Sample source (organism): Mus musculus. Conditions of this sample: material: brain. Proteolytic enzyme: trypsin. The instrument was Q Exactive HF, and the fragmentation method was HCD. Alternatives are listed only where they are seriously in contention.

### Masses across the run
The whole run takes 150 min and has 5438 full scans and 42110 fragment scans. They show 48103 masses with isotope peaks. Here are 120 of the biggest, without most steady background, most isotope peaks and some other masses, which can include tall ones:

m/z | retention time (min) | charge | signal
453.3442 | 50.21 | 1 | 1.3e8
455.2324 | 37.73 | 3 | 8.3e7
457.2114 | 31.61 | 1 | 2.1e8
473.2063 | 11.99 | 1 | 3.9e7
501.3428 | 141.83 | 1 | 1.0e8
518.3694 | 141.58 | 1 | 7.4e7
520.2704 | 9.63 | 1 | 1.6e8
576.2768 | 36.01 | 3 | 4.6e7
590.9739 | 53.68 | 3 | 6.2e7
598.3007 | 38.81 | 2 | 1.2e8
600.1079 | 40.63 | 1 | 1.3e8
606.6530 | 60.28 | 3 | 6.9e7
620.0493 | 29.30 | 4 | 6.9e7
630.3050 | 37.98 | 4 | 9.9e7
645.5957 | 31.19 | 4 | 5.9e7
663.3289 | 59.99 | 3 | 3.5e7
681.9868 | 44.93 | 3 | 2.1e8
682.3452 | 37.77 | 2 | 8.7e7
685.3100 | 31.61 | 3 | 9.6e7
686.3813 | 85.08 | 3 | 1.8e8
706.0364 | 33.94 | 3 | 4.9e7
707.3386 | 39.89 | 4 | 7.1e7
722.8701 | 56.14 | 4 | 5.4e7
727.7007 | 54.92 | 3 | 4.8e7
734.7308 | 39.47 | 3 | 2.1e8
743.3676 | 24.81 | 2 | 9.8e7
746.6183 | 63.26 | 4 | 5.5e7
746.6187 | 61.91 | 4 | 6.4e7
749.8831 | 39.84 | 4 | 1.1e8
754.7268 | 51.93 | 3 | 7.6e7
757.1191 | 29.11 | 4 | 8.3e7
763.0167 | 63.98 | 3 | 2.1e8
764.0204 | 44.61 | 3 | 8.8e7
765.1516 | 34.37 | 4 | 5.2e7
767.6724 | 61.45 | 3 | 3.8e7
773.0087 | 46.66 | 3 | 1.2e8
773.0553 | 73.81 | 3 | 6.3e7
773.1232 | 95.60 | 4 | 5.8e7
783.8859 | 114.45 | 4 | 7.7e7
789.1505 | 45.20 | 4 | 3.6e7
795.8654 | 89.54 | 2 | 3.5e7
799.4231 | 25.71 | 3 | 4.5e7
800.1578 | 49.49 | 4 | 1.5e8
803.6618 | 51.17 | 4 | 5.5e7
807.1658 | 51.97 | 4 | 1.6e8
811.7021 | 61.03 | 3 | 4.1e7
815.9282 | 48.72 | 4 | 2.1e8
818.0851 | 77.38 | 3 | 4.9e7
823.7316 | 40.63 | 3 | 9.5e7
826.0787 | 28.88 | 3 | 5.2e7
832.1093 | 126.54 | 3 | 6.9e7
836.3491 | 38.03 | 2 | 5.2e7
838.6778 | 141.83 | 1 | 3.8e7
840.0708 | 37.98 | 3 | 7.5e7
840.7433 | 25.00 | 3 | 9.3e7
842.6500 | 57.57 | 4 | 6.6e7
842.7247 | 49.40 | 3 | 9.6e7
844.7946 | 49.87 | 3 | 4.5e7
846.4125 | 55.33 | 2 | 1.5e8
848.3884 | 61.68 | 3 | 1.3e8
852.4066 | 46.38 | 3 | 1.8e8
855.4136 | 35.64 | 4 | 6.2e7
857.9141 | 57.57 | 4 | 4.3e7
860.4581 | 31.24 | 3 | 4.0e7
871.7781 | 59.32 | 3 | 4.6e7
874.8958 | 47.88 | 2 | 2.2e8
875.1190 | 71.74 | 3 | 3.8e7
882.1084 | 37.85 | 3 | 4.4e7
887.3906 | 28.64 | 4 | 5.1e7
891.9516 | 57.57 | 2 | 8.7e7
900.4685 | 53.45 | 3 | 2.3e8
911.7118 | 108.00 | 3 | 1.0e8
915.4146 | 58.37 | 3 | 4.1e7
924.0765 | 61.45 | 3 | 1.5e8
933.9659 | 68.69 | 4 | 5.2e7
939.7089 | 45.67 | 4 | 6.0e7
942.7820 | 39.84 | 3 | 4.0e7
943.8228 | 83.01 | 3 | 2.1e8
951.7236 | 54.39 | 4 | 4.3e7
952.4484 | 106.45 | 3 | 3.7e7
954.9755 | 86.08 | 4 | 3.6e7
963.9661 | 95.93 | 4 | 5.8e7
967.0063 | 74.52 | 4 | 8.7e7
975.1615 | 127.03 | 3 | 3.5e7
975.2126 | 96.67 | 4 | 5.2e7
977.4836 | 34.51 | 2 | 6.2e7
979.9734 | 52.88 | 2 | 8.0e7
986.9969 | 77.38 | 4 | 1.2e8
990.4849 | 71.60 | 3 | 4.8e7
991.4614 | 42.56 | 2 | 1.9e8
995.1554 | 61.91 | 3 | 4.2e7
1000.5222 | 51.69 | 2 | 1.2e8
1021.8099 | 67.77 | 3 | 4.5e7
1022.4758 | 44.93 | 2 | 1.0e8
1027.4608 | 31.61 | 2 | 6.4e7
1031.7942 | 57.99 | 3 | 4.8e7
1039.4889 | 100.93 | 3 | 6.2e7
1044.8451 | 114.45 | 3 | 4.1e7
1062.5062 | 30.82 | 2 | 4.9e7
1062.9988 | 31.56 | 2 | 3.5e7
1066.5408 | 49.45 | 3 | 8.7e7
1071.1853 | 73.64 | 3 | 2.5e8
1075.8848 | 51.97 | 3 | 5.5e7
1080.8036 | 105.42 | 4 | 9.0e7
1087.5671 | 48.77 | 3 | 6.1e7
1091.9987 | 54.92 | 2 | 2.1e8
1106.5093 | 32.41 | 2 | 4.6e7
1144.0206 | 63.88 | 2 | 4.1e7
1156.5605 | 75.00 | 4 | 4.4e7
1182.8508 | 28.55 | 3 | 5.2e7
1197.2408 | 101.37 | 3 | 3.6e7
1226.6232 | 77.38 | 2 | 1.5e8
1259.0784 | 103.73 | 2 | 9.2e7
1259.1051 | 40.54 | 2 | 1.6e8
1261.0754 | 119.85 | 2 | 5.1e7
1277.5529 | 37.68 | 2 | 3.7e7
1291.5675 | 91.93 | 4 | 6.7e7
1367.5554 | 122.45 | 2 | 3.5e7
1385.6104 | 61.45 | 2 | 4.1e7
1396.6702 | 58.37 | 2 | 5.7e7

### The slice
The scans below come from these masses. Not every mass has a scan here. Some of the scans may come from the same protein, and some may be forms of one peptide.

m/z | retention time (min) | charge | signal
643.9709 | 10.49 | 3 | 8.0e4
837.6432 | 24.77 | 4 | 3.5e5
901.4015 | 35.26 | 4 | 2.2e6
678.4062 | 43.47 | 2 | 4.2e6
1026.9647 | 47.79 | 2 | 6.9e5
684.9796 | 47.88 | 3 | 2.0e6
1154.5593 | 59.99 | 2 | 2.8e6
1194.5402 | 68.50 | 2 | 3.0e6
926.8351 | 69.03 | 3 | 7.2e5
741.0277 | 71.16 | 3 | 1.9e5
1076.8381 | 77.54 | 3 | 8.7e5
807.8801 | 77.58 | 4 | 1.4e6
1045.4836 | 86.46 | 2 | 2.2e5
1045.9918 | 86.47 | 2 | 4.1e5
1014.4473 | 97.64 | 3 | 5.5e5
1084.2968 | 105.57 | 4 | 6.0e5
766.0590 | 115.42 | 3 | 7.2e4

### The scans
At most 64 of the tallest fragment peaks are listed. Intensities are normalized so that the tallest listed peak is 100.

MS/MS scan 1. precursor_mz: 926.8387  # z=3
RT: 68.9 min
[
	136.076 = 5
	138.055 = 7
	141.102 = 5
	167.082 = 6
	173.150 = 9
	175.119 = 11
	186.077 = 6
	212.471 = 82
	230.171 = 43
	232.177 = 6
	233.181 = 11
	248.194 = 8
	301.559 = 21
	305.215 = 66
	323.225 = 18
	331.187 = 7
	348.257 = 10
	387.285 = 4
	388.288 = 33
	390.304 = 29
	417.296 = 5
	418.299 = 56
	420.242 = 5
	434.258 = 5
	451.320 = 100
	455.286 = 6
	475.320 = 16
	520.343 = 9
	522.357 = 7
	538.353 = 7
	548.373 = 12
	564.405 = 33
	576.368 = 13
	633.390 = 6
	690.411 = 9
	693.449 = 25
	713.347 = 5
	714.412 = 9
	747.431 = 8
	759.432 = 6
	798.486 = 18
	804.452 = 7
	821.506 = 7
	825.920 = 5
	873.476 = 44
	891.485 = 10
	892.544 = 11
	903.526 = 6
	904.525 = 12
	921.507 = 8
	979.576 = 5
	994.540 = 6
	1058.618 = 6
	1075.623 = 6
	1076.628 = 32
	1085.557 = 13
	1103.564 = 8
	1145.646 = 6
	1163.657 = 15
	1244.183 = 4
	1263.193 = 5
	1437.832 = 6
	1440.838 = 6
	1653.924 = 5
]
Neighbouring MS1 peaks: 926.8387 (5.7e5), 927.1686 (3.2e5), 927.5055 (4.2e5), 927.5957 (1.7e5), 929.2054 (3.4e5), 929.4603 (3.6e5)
Annotation: 451.320 [y1]; 564.405 [y2]; 693.449 [y3]; 821.506 [y4]; 892.544 [y5]; 979.576 [y6]; 1076.628 [y7]; 1163.657 [y8]; 798.486 [y9^2]; 904.525 [y11^2]; 418.299 [b1]; 475.320 [b2]; 576.368 [b3]; 633.390 [b4]; 690.411 [b5]; 747.431 [b6]; 804.452 [b7]; 1058.618 [y7-18]; 1145.646 [y8-18]; 873.476 [b8-98]; 1085.557 [b10-98]; 759.432 [b11-98^2]; 994.540 [b16-98^2]; 390.304 [a1]; 548.373 [a3]; 520.343 [int K(tmtpro)S]; 305.215 [whole tag]
Assignment: (tmtpro)-LGTGGGGS(ph)PDK(tmtpro)SPSAQELK(tmtpro) (99%)

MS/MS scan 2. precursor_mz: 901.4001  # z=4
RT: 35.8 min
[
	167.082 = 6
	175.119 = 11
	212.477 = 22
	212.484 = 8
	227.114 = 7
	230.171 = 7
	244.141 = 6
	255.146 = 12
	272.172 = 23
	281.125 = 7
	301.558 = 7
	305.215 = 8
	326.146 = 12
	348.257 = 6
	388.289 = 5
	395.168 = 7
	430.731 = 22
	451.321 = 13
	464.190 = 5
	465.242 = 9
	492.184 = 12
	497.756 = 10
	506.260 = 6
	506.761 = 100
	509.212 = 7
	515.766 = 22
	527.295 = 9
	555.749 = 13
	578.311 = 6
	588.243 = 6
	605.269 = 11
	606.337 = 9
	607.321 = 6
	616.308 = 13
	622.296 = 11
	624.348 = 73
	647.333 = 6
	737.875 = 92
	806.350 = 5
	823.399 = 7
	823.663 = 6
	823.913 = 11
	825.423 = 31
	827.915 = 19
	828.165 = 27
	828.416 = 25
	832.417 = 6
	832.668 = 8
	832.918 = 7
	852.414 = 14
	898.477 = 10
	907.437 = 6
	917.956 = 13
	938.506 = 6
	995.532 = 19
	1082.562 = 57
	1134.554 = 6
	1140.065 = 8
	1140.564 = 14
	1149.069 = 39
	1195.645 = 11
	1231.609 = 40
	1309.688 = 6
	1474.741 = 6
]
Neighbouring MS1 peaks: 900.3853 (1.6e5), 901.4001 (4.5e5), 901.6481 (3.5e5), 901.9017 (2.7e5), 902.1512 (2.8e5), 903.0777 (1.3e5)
Annotation: 175.119 [y1]; 272.172 [y2]; 1134.554 [y10]; 1231.609 [y11]; 616.308 [y11^2]; 1474.741 [y13]; 737.875 [y13^2]; 907.437 [y16^2]; 1149.069 [y21^2]; 578.311 [b3]; 255.146 [y2-17]; 1140.065 [y21-18^2]; 1140.564 [y21-17^2]; 647.333 [b4-98]; 430.731 [b6-98^2]; 305.215 [whole tag]
Assignment: (tmtpro)-GSES(ph)GRS(ph)T(ph)PSLSVHSDSRPPSSTYQQAPR (35%); (tmtpro)-GSES(ph)GRST(ph)PSLS(ph)VHSDSRPPSSTYQQAPR (20%); (tmtpro)-GSES(ph)GRST(ph)PS(ph)LSVHSDSRPPSSTYQQAPR (20%); (tmtpro)-GSES(ph)GRS(ph)TPSLS(ph)VHSDSRPPSSTYQQAPR (5%)
The peaks do not settle the modification site.

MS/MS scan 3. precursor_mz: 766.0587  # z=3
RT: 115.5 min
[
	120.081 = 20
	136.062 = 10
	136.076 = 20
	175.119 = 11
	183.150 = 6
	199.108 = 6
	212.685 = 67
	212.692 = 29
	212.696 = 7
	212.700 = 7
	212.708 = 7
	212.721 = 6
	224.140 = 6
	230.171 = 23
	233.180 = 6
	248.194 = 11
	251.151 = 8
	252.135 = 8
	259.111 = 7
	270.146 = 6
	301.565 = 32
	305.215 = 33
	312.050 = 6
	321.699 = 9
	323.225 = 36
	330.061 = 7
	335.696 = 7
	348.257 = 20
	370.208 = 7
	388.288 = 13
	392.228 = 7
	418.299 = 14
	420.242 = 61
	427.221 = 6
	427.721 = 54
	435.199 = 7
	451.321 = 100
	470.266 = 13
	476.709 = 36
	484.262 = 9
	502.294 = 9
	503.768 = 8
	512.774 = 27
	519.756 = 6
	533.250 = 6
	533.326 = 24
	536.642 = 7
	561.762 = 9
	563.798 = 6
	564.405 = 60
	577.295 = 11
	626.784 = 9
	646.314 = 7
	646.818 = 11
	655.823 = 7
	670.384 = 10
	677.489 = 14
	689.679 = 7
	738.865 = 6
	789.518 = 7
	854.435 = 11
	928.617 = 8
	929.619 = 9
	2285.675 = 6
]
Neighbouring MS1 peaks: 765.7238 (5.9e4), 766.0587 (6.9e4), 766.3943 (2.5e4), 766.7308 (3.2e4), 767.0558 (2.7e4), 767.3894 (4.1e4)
Annotation: 451.321 [y1]; 564.405 [y2]; 677.489 [y3]; 420.242 [b1]; 533.326 [b2]; 670.384 [b3]; 335.696 [b3^2]; 476.709 [b5^2]; 533.250 [b6^2]; 561.762 [b7^2]; 370.208 [b4-98^2]; 854.435 [b5-98]; 427.721 [b5-98^2]; 484.262 [b6-98^2]; 512.774 [b7-98^2]; 577.295 [b8-98^2]; 251.151 [int LH]; 305.215 [whole tag]
Assignment: (tmtpro)-DLHS(ph)DLGES(ph)SLILK(tmtpro) picked at isotope +1 (50%); (tmtpro)-DLHS(ph)DLGESS(ph)LILK(tmtpro) picked at isotope +1 (45%)
The peaks do not settle the modification site.

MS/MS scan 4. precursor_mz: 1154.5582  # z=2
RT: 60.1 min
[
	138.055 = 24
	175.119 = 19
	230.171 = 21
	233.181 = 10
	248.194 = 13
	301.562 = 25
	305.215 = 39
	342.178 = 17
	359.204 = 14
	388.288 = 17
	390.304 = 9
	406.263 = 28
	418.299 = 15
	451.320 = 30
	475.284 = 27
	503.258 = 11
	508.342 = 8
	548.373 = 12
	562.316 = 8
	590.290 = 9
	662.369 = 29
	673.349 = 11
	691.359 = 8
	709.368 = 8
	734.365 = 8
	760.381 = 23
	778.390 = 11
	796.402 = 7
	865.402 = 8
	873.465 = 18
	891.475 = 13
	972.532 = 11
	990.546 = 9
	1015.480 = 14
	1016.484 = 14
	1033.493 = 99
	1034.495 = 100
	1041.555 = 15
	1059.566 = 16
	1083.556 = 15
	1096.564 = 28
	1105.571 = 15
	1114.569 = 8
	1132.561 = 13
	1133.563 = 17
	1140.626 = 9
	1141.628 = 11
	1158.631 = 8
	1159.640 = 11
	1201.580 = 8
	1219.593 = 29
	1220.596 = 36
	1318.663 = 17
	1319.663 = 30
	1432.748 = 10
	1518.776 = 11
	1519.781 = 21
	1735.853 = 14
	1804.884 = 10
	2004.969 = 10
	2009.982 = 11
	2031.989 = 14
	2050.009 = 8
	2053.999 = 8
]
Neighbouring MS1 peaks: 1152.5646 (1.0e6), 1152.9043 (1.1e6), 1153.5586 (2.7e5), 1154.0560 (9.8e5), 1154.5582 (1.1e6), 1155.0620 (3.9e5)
Annotation: 175.119 [y1]; 359.204 [y3]; 503.258 [y5]; 590.290 [y6]; 865.402 [y9]; 1033.493 [y11]; 1132.561 [y12]; 1219.593 [y13]; 1318.663 [y14]; 1518.776 [y16]; 406.263 [b1]; 342.178 [y3-17]; 1015.480 [y11-18]; 1201.580 [y13-18]; 475.284 [b2-98]; 562.316 [b3-98]; 691.359 [b4-98]; 778.390 [b5-98]; 891.475 [b6-98]; 990.546 [b7-98]; 305.215 [whole tag]; 1016.484 [y11-18 13C]; 1034.495 [y11 13C]; 1133.563 [y12 13C]; 1220.596 [y13 13C]; 1319.663 [y14 13C]; 1519.781 [y16 13C]
Assignment: (tmtpro)-TS(ph)SESIVSVPASSTSGSPSR picked at isotope +1 (40%); (tmtpro)-TSSES(ph)IVSVPASSTSGSPSR picked at isotope +1 (40%); (tmtpro)-TSS(ph)ESIVSVPASSTSGSPSR picked at isotope +1 (20%)
The peaks do not settle the modification site.

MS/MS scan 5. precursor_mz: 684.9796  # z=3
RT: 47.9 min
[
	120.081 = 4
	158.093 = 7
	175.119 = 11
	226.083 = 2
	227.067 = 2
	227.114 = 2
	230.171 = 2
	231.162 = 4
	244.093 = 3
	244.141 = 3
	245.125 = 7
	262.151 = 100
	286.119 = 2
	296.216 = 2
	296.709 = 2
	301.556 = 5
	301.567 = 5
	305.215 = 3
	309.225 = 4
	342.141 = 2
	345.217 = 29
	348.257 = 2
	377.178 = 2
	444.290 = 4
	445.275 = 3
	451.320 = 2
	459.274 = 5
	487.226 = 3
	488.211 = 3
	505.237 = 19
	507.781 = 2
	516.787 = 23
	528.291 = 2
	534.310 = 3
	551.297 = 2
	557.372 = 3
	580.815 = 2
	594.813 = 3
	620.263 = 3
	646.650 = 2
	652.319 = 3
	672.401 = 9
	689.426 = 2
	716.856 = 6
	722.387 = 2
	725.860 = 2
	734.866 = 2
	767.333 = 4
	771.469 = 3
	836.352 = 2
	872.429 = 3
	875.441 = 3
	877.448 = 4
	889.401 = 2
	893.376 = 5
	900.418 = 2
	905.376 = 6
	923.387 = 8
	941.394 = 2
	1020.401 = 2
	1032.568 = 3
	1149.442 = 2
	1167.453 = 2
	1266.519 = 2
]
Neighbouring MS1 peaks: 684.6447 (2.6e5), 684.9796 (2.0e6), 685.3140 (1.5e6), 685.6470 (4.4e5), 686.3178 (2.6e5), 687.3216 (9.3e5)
Annotation: 175.119 [y1]; 262.151 [y2]; 377.178 [y3]; 505.237 [y4]; 620.263 [y5]; 767.333 [y6]; 231.162 [b1^2]; 689.426 [b3]; 345.217 [b3^2]; 459.274 [b5^2]; 1032.568 [b6]; 516.787 [b6^2]; 158.093 [y1-17]; 244.141 [y2-18]; 245.125 [y2-17]; 487.226 [y4-18]; 488.211 [y4-17]; 836.352 [y7-18]; 923.387 [y8-98]; 1167.453 [y10-98]; 1266.519 [y11-98]; 557.372 [b2-17]; 672.401 [b3-17]; 771.469 [b4-17]; 507.781 [b6-18^2]; 551.297 [b7-98^2]; 594.813 [b8-98^2]; 725.860 [b10-98^2]; 652.319 [precursor-98^3]; 244.093 [int DQ]; 120.081 [Imm-F]; 305.215 [whole tag]
Assignment: (tmtpro)-RLDVEDS(ph)SFDQDSR (75%); (tmtpro)-RLDVEDSS(ph)FDQDSR (25%)
The peaks do not settle the modification site.

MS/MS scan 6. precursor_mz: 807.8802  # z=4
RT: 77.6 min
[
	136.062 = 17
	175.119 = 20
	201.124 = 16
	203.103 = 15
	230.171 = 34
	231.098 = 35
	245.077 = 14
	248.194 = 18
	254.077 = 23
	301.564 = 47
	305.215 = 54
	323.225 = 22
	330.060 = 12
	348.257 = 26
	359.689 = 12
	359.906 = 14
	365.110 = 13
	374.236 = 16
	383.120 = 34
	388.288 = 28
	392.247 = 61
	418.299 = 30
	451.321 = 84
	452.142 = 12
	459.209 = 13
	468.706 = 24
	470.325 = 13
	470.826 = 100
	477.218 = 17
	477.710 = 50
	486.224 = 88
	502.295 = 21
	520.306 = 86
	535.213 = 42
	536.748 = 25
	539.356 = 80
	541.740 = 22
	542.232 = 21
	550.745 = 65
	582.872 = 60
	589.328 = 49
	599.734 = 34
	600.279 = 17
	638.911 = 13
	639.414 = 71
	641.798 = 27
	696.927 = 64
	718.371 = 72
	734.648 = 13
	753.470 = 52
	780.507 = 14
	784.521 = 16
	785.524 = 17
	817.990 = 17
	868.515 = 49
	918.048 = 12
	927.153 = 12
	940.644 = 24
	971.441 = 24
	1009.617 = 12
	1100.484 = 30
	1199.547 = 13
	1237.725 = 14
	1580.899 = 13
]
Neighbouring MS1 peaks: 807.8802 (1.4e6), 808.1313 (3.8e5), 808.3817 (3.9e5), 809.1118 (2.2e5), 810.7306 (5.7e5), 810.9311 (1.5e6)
Annotation: 451.321 [y1]; 940.644 [y3]; 470.826 [y3^2]; 539.356 [y4^2]; 359.906 [y4^3]; 582.872 [y5^2]; 639.414 [y6^2]; 696.927 [y7^2]; 753.470 [y8^2]; 817.990 [y9^2]; 868.515 [y10^2]; 918.048 [y11^2]; 392.247 [b1]; 520.306 [b2]; 502.295 [b2-18]; 589.328 [b3-98]; 718.371 [b4-98]; 201.124 [int VT]; 203.103 [int TE-28]; 231.098 [int TE]; 245.077 [int DE]; 459.209 [int EVTE]; 305.215 [whole tag]
Assignment: (tmtpro)-SQS(ph)ES(ph)S(ph)DEVTELDLSHGK(tmtpro)K(tmtpro) (98%)

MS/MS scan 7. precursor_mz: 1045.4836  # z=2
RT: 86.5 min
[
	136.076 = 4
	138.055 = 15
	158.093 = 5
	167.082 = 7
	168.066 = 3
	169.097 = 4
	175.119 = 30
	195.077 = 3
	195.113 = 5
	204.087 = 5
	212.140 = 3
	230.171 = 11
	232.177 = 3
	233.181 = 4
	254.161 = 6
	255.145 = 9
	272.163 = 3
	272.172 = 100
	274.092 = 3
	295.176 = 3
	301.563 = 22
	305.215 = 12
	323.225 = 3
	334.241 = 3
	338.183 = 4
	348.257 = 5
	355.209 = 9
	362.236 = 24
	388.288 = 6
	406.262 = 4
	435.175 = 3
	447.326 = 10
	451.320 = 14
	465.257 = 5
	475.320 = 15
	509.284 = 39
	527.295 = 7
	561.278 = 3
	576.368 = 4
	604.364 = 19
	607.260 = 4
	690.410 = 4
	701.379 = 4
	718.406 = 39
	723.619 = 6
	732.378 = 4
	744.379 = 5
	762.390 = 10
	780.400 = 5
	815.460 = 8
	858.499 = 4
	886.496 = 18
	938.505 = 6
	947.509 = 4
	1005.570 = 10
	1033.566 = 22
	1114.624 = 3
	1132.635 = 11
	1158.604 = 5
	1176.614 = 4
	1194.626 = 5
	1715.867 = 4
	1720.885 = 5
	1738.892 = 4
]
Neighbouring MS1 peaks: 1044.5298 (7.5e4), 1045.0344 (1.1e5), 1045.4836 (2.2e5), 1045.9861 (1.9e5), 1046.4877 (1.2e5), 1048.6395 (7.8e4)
Annotation: 175.119 [y1]; 272.172 [y2]; 607.260 [y5]; 362.236 [b1]; 475.320 [b2]; 604.364 [b3]; 718.406 [b4]; 815.460 [b5]; 886.496 [b6]; 1033.566 [b7]; 1132.635 [b8]; 158.093 [y1-17]; 254.161 [y2-18]; 255.145 [y2-17]; 355.209 [y3-98]; 435.175 [y3-18]; 509.284 [y5-98]; 701.379 [b4-17]; 1114.624 [b8-18]; 334.241 [a1]; 447.326 [a2]; 576.368 [a3]; 690.410 [a4]; 858.499 [a6]; 1005.570 [a7]; 169.097 [int PA]; 305.215 [whole tag]
Assignment: (tmtpro)-GIENPAFVPSS(ph)PGT(ph)PR (65%); (tmtpro)-GIENPAFVPS(ph)SPGT(ph)PR (15%); (tmtpro)-GIENPAFVPS(ph)S(ph)PGTPR (5%)
The peaks do not settle the modification site.

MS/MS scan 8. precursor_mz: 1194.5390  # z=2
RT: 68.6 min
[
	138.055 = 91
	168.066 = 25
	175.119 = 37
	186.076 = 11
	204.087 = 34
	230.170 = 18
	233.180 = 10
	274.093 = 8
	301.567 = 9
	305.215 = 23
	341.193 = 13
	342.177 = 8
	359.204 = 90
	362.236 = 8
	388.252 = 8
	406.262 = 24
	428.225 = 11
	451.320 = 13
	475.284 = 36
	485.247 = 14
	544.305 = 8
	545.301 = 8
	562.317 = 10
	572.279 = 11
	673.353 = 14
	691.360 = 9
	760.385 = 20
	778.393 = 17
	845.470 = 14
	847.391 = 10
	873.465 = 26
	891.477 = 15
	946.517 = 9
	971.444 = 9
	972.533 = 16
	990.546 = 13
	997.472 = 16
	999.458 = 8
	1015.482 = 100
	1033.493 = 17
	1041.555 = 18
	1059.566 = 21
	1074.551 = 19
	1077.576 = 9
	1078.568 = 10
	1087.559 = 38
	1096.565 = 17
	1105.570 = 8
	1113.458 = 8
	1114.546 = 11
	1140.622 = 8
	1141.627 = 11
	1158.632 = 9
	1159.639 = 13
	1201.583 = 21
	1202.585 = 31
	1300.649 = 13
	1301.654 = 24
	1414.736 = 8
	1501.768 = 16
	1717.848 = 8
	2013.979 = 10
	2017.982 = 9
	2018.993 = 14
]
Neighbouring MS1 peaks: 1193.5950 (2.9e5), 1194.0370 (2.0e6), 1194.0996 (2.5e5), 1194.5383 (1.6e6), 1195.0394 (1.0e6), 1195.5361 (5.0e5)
Annotation: 175.119 [y1]; 359.204 [y3]; 1113.458 [y11]; 406.262 [b1]; 341.193 [y3-18]; 342.177 [y3-17]; 428.225 [y4-98]; 485.247 [y5-98]; 572.279 [y6-98]; 847.391 [y9-98]; 1015.482 [y11-98]; 1114.546 [y12-98]; 1201.583 [y13-98]; 1300.649 [y14-98]; 475.284 [b2-98]; 562.317 [b3-98]; 691.360 [b4-98]; 778.393 [b5-98]; 891.477 [b6-98]; 971.444 [b6-18]; 990.546 [b7-98]; 1077.576 [b8-98]; 305.215 [whole tag]; 1202.585 [y13-98 13C]; 1301.654 [y14-98 13C]
Assignment: (tmtpro)-TS(ph)SESIVSVPASSTSGS(ph)PSR picked at isotope +1 (70%); (tmtpro)-TSS(ph)ESIVSVPASSTSGS(ph)PSR picked at isotope +1 (20%); (tmtpro)-TSSES(ph)IVSVPASSTSGS(ph)PSR picked at isotope +1 (5%)
The peaks do not settle the modification site.

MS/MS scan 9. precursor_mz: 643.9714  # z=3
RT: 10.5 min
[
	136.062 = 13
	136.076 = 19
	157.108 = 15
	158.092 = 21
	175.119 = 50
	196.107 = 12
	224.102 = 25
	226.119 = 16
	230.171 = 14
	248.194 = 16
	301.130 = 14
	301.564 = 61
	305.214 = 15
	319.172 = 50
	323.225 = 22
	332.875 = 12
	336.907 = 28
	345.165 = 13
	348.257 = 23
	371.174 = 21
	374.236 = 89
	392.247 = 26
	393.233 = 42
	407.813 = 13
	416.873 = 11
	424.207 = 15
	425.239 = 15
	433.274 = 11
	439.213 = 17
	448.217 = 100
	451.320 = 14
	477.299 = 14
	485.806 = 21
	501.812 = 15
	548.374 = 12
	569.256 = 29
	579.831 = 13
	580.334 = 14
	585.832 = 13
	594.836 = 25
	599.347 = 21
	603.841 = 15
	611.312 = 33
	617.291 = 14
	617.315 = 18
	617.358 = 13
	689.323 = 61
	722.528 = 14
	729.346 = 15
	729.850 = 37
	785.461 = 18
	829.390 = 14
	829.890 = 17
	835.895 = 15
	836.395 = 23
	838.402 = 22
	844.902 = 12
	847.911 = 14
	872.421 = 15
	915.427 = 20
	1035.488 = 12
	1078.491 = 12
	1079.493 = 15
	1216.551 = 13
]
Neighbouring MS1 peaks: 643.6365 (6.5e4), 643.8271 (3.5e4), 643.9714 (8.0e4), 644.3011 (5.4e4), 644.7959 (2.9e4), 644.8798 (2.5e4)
Annotation: 175.119 [y1]; 319.172 [y3]; 448.217 [y4]; 689.323 [y7]; 345.165 [y7^2]; 729.346 [y13^2]; 157.108 [y1-18]; 158.092 [y1-17]; 915.427 [y9-17]; 1078.491 [y10-17]; 599.347 [b3-98]; 136.076 [Imm-Y]; 305.214 [whole tag]; 729.850 [y13^2 13C]; 1079.493 [y10-17 13C]
Assignment: (tmtpro)-S(ph)PQHYSRPGSESGR picked at isotope +1 (95%)

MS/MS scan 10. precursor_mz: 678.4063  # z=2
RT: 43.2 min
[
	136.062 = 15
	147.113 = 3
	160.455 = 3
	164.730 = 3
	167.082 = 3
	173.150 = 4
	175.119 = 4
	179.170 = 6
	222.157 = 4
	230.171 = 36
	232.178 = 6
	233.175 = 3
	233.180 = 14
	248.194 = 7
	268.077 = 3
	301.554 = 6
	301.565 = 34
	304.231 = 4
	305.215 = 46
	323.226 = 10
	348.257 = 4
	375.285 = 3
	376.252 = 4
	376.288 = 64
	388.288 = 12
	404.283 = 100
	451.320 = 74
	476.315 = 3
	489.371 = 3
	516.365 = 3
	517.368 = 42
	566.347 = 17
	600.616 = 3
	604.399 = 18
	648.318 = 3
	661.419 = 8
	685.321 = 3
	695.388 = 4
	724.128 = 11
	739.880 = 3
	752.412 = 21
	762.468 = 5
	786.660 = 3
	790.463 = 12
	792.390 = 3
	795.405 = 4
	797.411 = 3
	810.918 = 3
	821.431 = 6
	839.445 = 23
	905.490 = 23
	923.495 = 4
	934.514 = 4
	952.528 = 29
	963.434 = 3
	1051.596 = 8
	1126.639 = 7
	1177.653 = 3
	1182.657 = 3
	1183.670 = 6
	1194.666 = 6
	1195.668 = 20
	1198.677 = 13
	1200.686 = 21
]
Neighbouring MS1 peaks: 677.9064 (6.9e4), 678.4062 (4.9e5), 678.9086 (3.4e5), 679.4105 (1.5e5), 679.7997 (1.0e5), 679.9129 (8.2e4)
Annotation: 451.320 [y1]; 566.347 [y2]; 695.388 [y3]; 752.412 [y4]; 839.445 [y5]; 952.528 [y6]; 404.283 [b1]; 517.368 [b2]; 604.399 [b3]; 661.419 [b4]; 790.463 [b5]; 905.490 [b6]; 821.431 [y5-18]; 934.514 [y6-18]; 376.288 [a1]; 489.371 [a2]; 762.468 [a5]; 305.215 [whole tag]
Assignment: (tmtpro)-VLSGEDK(tmtpro) (99%)

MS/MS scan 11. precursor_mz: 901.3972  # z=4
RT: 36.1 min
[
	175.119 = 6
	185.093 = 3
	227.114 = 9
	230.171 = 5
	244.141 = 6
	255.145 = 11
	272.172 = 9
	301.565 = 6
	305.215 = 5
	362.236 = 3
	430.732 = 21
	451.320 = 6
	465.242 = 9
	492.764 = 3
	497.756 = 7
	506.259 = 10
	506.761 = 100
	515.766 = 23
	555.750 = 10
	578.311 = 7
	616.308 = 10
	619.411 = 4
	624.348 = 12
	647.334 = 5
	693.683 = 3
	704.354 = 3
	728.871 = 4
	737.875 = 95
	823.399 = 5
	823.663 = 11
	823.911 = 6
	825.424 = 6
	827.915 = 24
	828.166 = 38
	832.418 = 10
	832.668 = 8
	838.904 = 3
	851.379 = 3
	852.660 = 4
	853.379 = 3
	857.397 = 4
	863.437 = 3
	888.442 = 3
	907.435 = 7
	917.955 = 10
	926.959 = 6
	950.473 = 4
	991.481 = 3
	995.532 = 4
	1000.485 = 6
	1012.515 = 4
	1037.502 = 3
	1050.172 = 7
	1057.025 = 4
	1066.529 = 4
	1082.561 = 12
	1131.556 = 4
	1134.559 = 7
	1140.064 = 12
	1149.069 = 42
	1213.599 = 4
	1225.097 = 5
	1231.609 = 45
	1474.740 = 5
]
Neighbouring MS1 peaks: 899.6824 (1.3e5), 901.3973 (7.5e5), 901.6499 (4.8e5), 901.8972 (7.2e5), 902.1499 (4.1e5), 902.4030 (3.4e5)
Annotation: 175.119 [y1]; 272.172 [y2]; 863.437 [y7]; 950.473 [y8]; 1037.502 [y9]; 1134.559 [y10]; 1231.609 [y11]; 616.308 [y11^2]; 1474.740 [y13]; 737.875 [y13^2]; 838.904 [y15^2]; 907.435 [y16^2]; 1000.485 [y18^2]; 1057.025 [y19^2]; 853.379 [y22^3]; 362.236 [b1]; 578.311 [b3]; 255.145 [y2-17]; 1213.599 [y11-18]; 728.871 [y13-18^2]; 991.481 [y18-18^2]; 1140.064 [y21-98^2]; 647.334 [b4-98]; 704.354 [b5-98]; 430.732 [b6-98^2]; 185.093 [int PS]; 244.141 [int RS]; 305.215 [whole tag]
Assignment: (tmtpro)-GSES(ph)GRST(ph)PS(ph)LSVHSDSRPPSSTYQQAPR (45%); (tmtpro)-GSES(ph)GRS(ph)T(ph)PSLSVHSDSRPPSSTYQQAPR (25%); (tmtpro)-GSES(ph)GRS(ph)TPS(ph)LSVHSDSRPPSSTYQQAPR (15%); (tmtpro)-GSES(ph)GRST(ph)PSLS(ph)VHSDSRPPSSTYQQAPR (5%)
The peaks do not settle the modification site.

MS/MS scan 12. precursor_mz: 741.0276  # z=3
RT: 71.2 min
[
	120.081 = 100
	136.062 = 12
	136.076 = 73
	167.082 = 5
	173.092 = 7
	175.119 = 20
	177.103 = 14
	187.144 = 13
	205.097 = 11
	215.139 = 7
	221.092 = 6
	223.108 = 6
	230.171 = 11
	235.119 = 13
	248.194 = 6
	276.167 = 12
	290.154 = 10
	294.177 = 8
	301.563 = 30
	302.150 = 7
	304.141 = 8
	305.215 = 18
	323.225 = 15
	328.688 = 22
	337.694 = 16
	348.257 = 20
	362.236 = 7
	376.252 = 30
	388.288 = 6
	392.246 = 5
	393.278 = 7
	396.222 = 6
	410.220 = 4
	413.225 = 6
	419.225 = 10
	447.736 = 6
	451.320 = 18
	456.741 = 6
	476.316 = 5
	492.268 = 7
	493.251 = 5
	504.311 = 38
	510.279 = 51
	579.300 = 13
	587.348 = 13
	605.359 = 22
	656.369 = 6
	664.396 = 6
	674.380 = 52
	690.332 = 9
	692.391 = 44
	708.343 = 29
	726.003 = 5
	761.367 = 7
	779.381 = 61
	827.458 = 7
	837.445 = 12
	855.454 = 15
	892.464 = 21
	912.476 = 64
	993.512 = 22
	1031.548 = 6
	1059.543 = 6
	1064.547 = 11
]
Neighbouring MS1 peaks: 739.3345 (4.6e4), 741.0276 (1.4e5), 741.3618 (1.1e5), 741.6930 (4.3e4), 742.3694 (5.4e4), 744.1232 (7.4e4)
Annotation: 175.119 [y1]; 276.167 [y2]; 413.225 [y3]; 510.279 [y4]; 376.252 [b1]; 504.311 [b2]; 605.359 [b3]; 692.391 [b4]; 855.454 [b5]; 912.476 [b6]; 1059.543 [b7]; 492.268 [y4-18]; 493.251 [y4-17]; 579.300 [y5-98]; 290.154 [y5-98^2]; 708.343 [y6-98]; 779.381 [y7-98]; 892.464 [y8-98]; 993.512 [y9-98]; 1064.547 [y10-98]; 587.348 [b3-18]; 674.380 [b4-18]; 837.445 [b5-18]; 348.257 [a1]; 476.316 [a2]; 664.396 [a4]; 827.458 [a5]; 1031.548 [a7]; 173.092 [int AT]; 177.103 [int GF-28]; 187.144 [int TL-28]; 205.097 [int GF]; 215.139 [int TL]; 221.092 [int YG]; 235.119 [int PH]; 120.081 [Imm-F]; 136.076 [Imm-Y]; 305.215 [whole tag]
Assignment: (tmtpro)-AQTSYGFATLAES(ph)PHTR (99%)

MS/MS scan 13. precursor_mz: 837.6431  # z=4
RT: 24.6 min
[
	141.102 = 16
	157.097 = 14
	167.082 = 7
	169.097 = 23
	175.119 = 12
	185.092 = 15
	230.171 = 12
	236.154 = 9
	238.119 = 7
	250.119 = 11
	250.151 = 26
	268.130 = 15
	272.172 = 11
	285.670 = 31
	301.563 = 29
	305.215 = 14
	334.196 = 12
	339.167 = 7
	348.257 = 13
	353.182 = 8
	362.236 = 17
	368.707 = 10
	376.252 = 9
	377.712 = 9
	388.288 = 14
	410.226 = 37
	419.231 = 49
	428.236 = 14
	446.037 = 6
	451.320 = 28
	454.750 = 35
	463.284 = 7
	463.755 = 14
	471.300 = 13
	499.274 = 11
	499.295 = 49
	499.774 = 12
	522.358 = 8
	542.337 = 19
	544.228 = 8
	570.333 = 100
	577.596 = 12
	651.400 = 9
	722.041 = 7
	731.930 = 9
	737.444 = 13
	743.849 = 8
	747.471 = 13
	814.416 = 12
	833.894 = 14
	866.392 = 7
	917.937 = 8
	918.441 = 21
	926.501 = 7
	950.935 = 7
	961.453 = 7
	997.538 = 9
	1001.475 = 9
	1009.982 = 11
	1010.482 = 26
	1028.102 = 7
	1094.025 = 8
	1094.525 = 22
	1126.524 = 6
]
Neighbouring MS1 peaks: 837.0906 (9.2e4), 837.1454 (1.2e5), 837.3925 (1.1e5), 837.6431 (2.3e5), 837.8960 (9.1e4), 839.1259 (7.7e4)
Annotation: 175.119 [y1]; 272.172 [y2]; 814.416 [y6]; 362.236 [b1]; 499.295 [b2]; 250.151 [b2^2]; 570.333 [b3]; 285.670 [b3^2]; 334.196 [b4^2]; 377.712 [b5^2]; 428.236 [b6^2]; 926.501 [b7]; 463.755 [b7^2]; 997.538 [b8]; 499.274 [b8^2]; 1126.524 [y9-98]; 743.849 [y13-98^2]; 368.707 [b5-18^2]; 419.231 [b6-18^2]; 454.750 [b7-18^2]; 471.300 [a2]; 542.337 [a3]; 141.102 [int AP-28]; 157.097 [int PS-28]; 167.082 [int PS-18]; 169.097 [int AP]; 185.092 [int PS]; 353.182 [int PAPS]; 305.215 [whole tag]; 499.774 [b8^2 13C]
Assignment: (tmtpro)-GHAPSTAAPAPSPAPM(ox)SSSVQS(ph)DEERQPR picked at isotope +2 (35%); (tmtpro)-GHAPSTAAPAPSPAPM(ox)SS(ph)SVQSDEERQPR picked at isotope +2 (15%); (tmtpro)-GHAPSTAAPAPSPAPM(ox)S(ph)SSVQSDEERQPR picked at isotope +2 (15%); (tmtpro)-GHAPSTAAPAPSPAPM(ox)SSS(ph)VQSDEERQPR picked at isotope +2 (10%)
The peaks do not settle the modification site.

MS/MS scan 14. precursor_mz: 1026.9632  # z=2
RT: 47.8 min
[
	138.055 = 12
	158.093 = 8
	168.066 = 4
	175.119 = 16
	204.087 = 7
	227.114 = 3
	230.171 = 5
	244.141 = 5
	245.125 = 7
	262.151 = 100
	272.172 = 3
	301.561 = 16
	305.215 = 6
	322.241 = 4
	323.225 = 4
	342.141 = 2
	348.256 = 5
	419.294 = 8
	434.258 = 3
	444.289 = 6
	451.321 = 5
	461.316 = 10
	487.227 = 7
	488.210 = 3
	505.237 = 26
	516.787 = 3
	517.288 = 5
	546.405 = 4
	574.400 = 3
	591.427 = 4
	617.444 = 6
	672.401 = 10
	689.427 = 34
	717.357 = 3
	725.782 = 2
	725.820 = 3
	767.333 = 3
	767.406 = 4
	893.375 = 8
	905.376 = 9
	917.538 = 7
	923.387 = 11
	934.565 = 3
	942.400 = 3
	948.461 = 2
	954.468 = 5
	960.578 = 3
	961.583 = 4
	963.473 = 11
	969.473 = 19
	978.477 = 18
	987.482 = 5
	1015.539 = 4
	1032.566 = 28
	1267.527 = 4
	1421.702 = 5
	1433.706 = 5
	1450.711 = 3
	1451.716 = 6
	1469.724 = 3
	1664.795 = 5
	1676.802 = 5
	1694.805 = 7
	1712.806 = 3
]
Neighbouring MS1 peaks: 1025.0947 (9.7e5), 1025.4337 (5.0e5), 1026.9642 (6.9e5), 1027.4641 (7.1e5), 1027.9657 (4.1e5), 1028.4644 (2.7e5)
Annotation: 175.119 [y1]; 262.151 [y2]; 505.237 [y4]; 767.333 [y6]; 461.316 [b1]; 574.400 [b2]; 689.427 [b3]; 917.538 [b5]; 1032.566 [b6]; 158.093 [y1-17]; 244.141 [y2-18]; 245.125 [y2-17]; 487.227 [y4-18]; 488.210 [y4-17]; 923.387 [y8-98]; 672.401 [b3-17]; 1015.539 [b6-17]; 1450.711 [b10-98]; 546.405 [a2]; 305.215 [whole tag]
Assignment: (tmtpro)-RLDVEDSS(ph)FDQDSR (60%); (tmtpro)-RLDVEDS(ph)SFDQDSR (40%)
The peaks do not settle the modification site.

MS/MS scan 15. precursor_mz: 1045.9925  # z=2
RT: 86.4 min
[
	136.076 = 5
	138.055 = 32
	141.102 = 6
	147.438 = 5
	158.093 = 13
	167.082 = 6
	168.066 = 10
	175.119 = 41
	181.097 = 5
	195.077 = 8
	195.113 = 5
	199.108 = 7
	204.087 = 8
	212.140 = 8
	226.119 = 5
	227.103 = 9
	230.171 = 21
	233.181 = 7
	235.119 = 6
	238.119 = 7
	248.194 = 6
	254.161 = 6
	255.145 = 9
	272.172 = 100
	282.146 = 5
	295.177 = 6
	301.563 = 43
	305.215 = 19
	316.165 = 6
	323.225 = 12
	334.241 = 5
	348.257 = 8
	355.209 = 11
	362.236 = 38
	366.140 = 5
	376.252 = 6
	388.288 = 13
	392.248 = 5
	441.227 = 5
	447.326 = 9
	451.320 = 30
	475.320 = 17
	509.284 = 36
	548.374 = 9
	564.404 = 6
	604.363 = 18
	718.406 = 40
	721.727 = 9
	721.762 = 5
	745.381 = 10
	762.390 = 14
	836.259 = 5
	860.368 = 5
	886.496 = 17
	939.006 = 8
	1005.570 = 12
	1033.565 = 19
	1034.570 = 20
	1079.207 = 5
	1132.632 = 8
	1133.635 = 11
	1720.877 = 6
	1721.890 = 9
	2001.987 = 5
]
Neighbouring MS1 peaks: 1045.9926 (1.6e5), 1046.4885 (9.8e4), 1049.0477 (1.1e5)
Annotation: 175.119 [y1]; 272.172 [y2]; 362.236 [b1]; 475.320 [b2]; 604.363 [b3]; 718.406 [b4]; 886.496 [b6]; 1033.565 [b7]; 1132.632 [b8]; 158.093 [y1-17]; 254.161 [y2-18]; 255.145 [y2-17]; 355.209 [y3-98]; 509.284 [y5-98]; 860.368 [y8-98]; 334.241 [a1]; 447.326 [a2]; 1005.570 [a7]; 316.165 [int PAF]; 305.215 [whole tag]; 1034.570 [b7 13C]; 1133.635 [b8 13C]
Assignment: (tmtpro)-GIENPAFVPSS(ph)PGT(ph)PR picked at isotope +1 (80%); (tmtpro)-GIENPAFVPS(ph)SPGT(ph)PR picked at isotope +1 (15%)
The peaks do not settle the modification site.

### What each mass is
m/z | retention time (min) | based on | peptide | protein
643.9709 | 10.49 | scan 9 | (tmtpro)-S(ph)PQHYSRPGSESGR picked at isotope +1 | Ablim2
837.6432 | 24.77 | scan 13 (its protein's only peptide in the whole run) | (tmtpro)-GHAPSTAAPAPSPAPM(ox)SSSVQS(ph)DEERQPR picked at isotope +2 (only a guess) | Tmem163, if the peptide is right (rests on one peptide)
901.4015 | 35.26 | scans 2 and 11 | (tmtpro)-GSES(ph)GRST(ph)PS(ph)LSVHSDSRPPSSTYQQAPR (site uncertain) | Ablim2
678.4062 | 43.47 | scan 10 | (tmtpro)-VLSGEDK(tmtpro) | Hba (or a close relative)
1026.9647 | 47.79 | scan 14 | (tmtpro)-RLDVEDSS(ph)FDQDSR (site uncertain) | Ablim2
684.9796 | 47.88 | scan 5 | (tmtpro)-RLDVEDS(ph)SFDQDSR (site uncertain) | Ablim2
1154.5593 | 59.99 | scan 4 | (tmtpro)-TS(ph)SESIVSVPASSTSGSPSR picked at isotope +1 (site uncertain) | Ablim2
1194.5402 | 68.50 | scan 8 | (tmtpro)-TS(ph)SESIVSVPASSTSGS(ph)PSR picked at isotope +1 (site uncertain) | Ablim2
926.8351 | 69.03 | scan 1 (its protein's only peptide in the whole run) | (tmtpro)-LGTGGGGS(ph)PDK(tmtpro)SPSAQELK(tmtpro) | Stub1 (rests on one peptide)
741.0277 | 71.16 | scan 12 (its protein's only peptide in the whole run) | (tmtpro)-AQTSYGFATLAES(ph)PHTR | C2cd4c (rests on one peptide)
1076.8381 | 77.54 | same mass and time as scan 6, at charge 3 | (tmtpro)-SQS(ph)ES(ph)S(ph)DEVTELDLSHGK(tmtpro)K(tmtpro) | C2cd5
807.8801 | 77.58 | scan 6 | (tmtpro)-SQS(ph)ES(ph)S(ph)DEVTELDLSHGK(tmtpro)K(tmtpro) | C2cd5
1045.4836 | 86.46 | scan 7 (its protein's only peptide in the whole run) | (tmtpro)-GIENPAFVPSS(ph)PGT(ph)PR (site uncertain) | Slco4c1 (rests on one peptide)
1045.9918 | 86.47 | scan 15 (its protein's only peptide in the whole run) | (tmtpro)-GIENPAFVPSS(ph)PGT(ph)PR picked at isotope +1 (site uncertain) | Slco4c1 (rests on one peptide)
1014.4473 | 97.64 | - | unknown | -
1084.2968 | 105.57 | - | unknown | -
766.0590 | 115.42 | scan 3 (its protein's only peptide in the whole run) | (tmtpro)-DLHS(ph)DLGES(ph)SLILK(tmtpro) picked at isotope +1 (site uncertain) | Acvrl1 (rests on one peptide)

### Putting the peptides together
- Scans 4, 5, 8, 9, 11 and 14: 4 peptides of Actin-binding LIM protein 2 (Ablim2, Q8BL65). These scans cover residues 278-297, 383-419 and 446-459 of its 612 residues. Scan 2 may belong here too.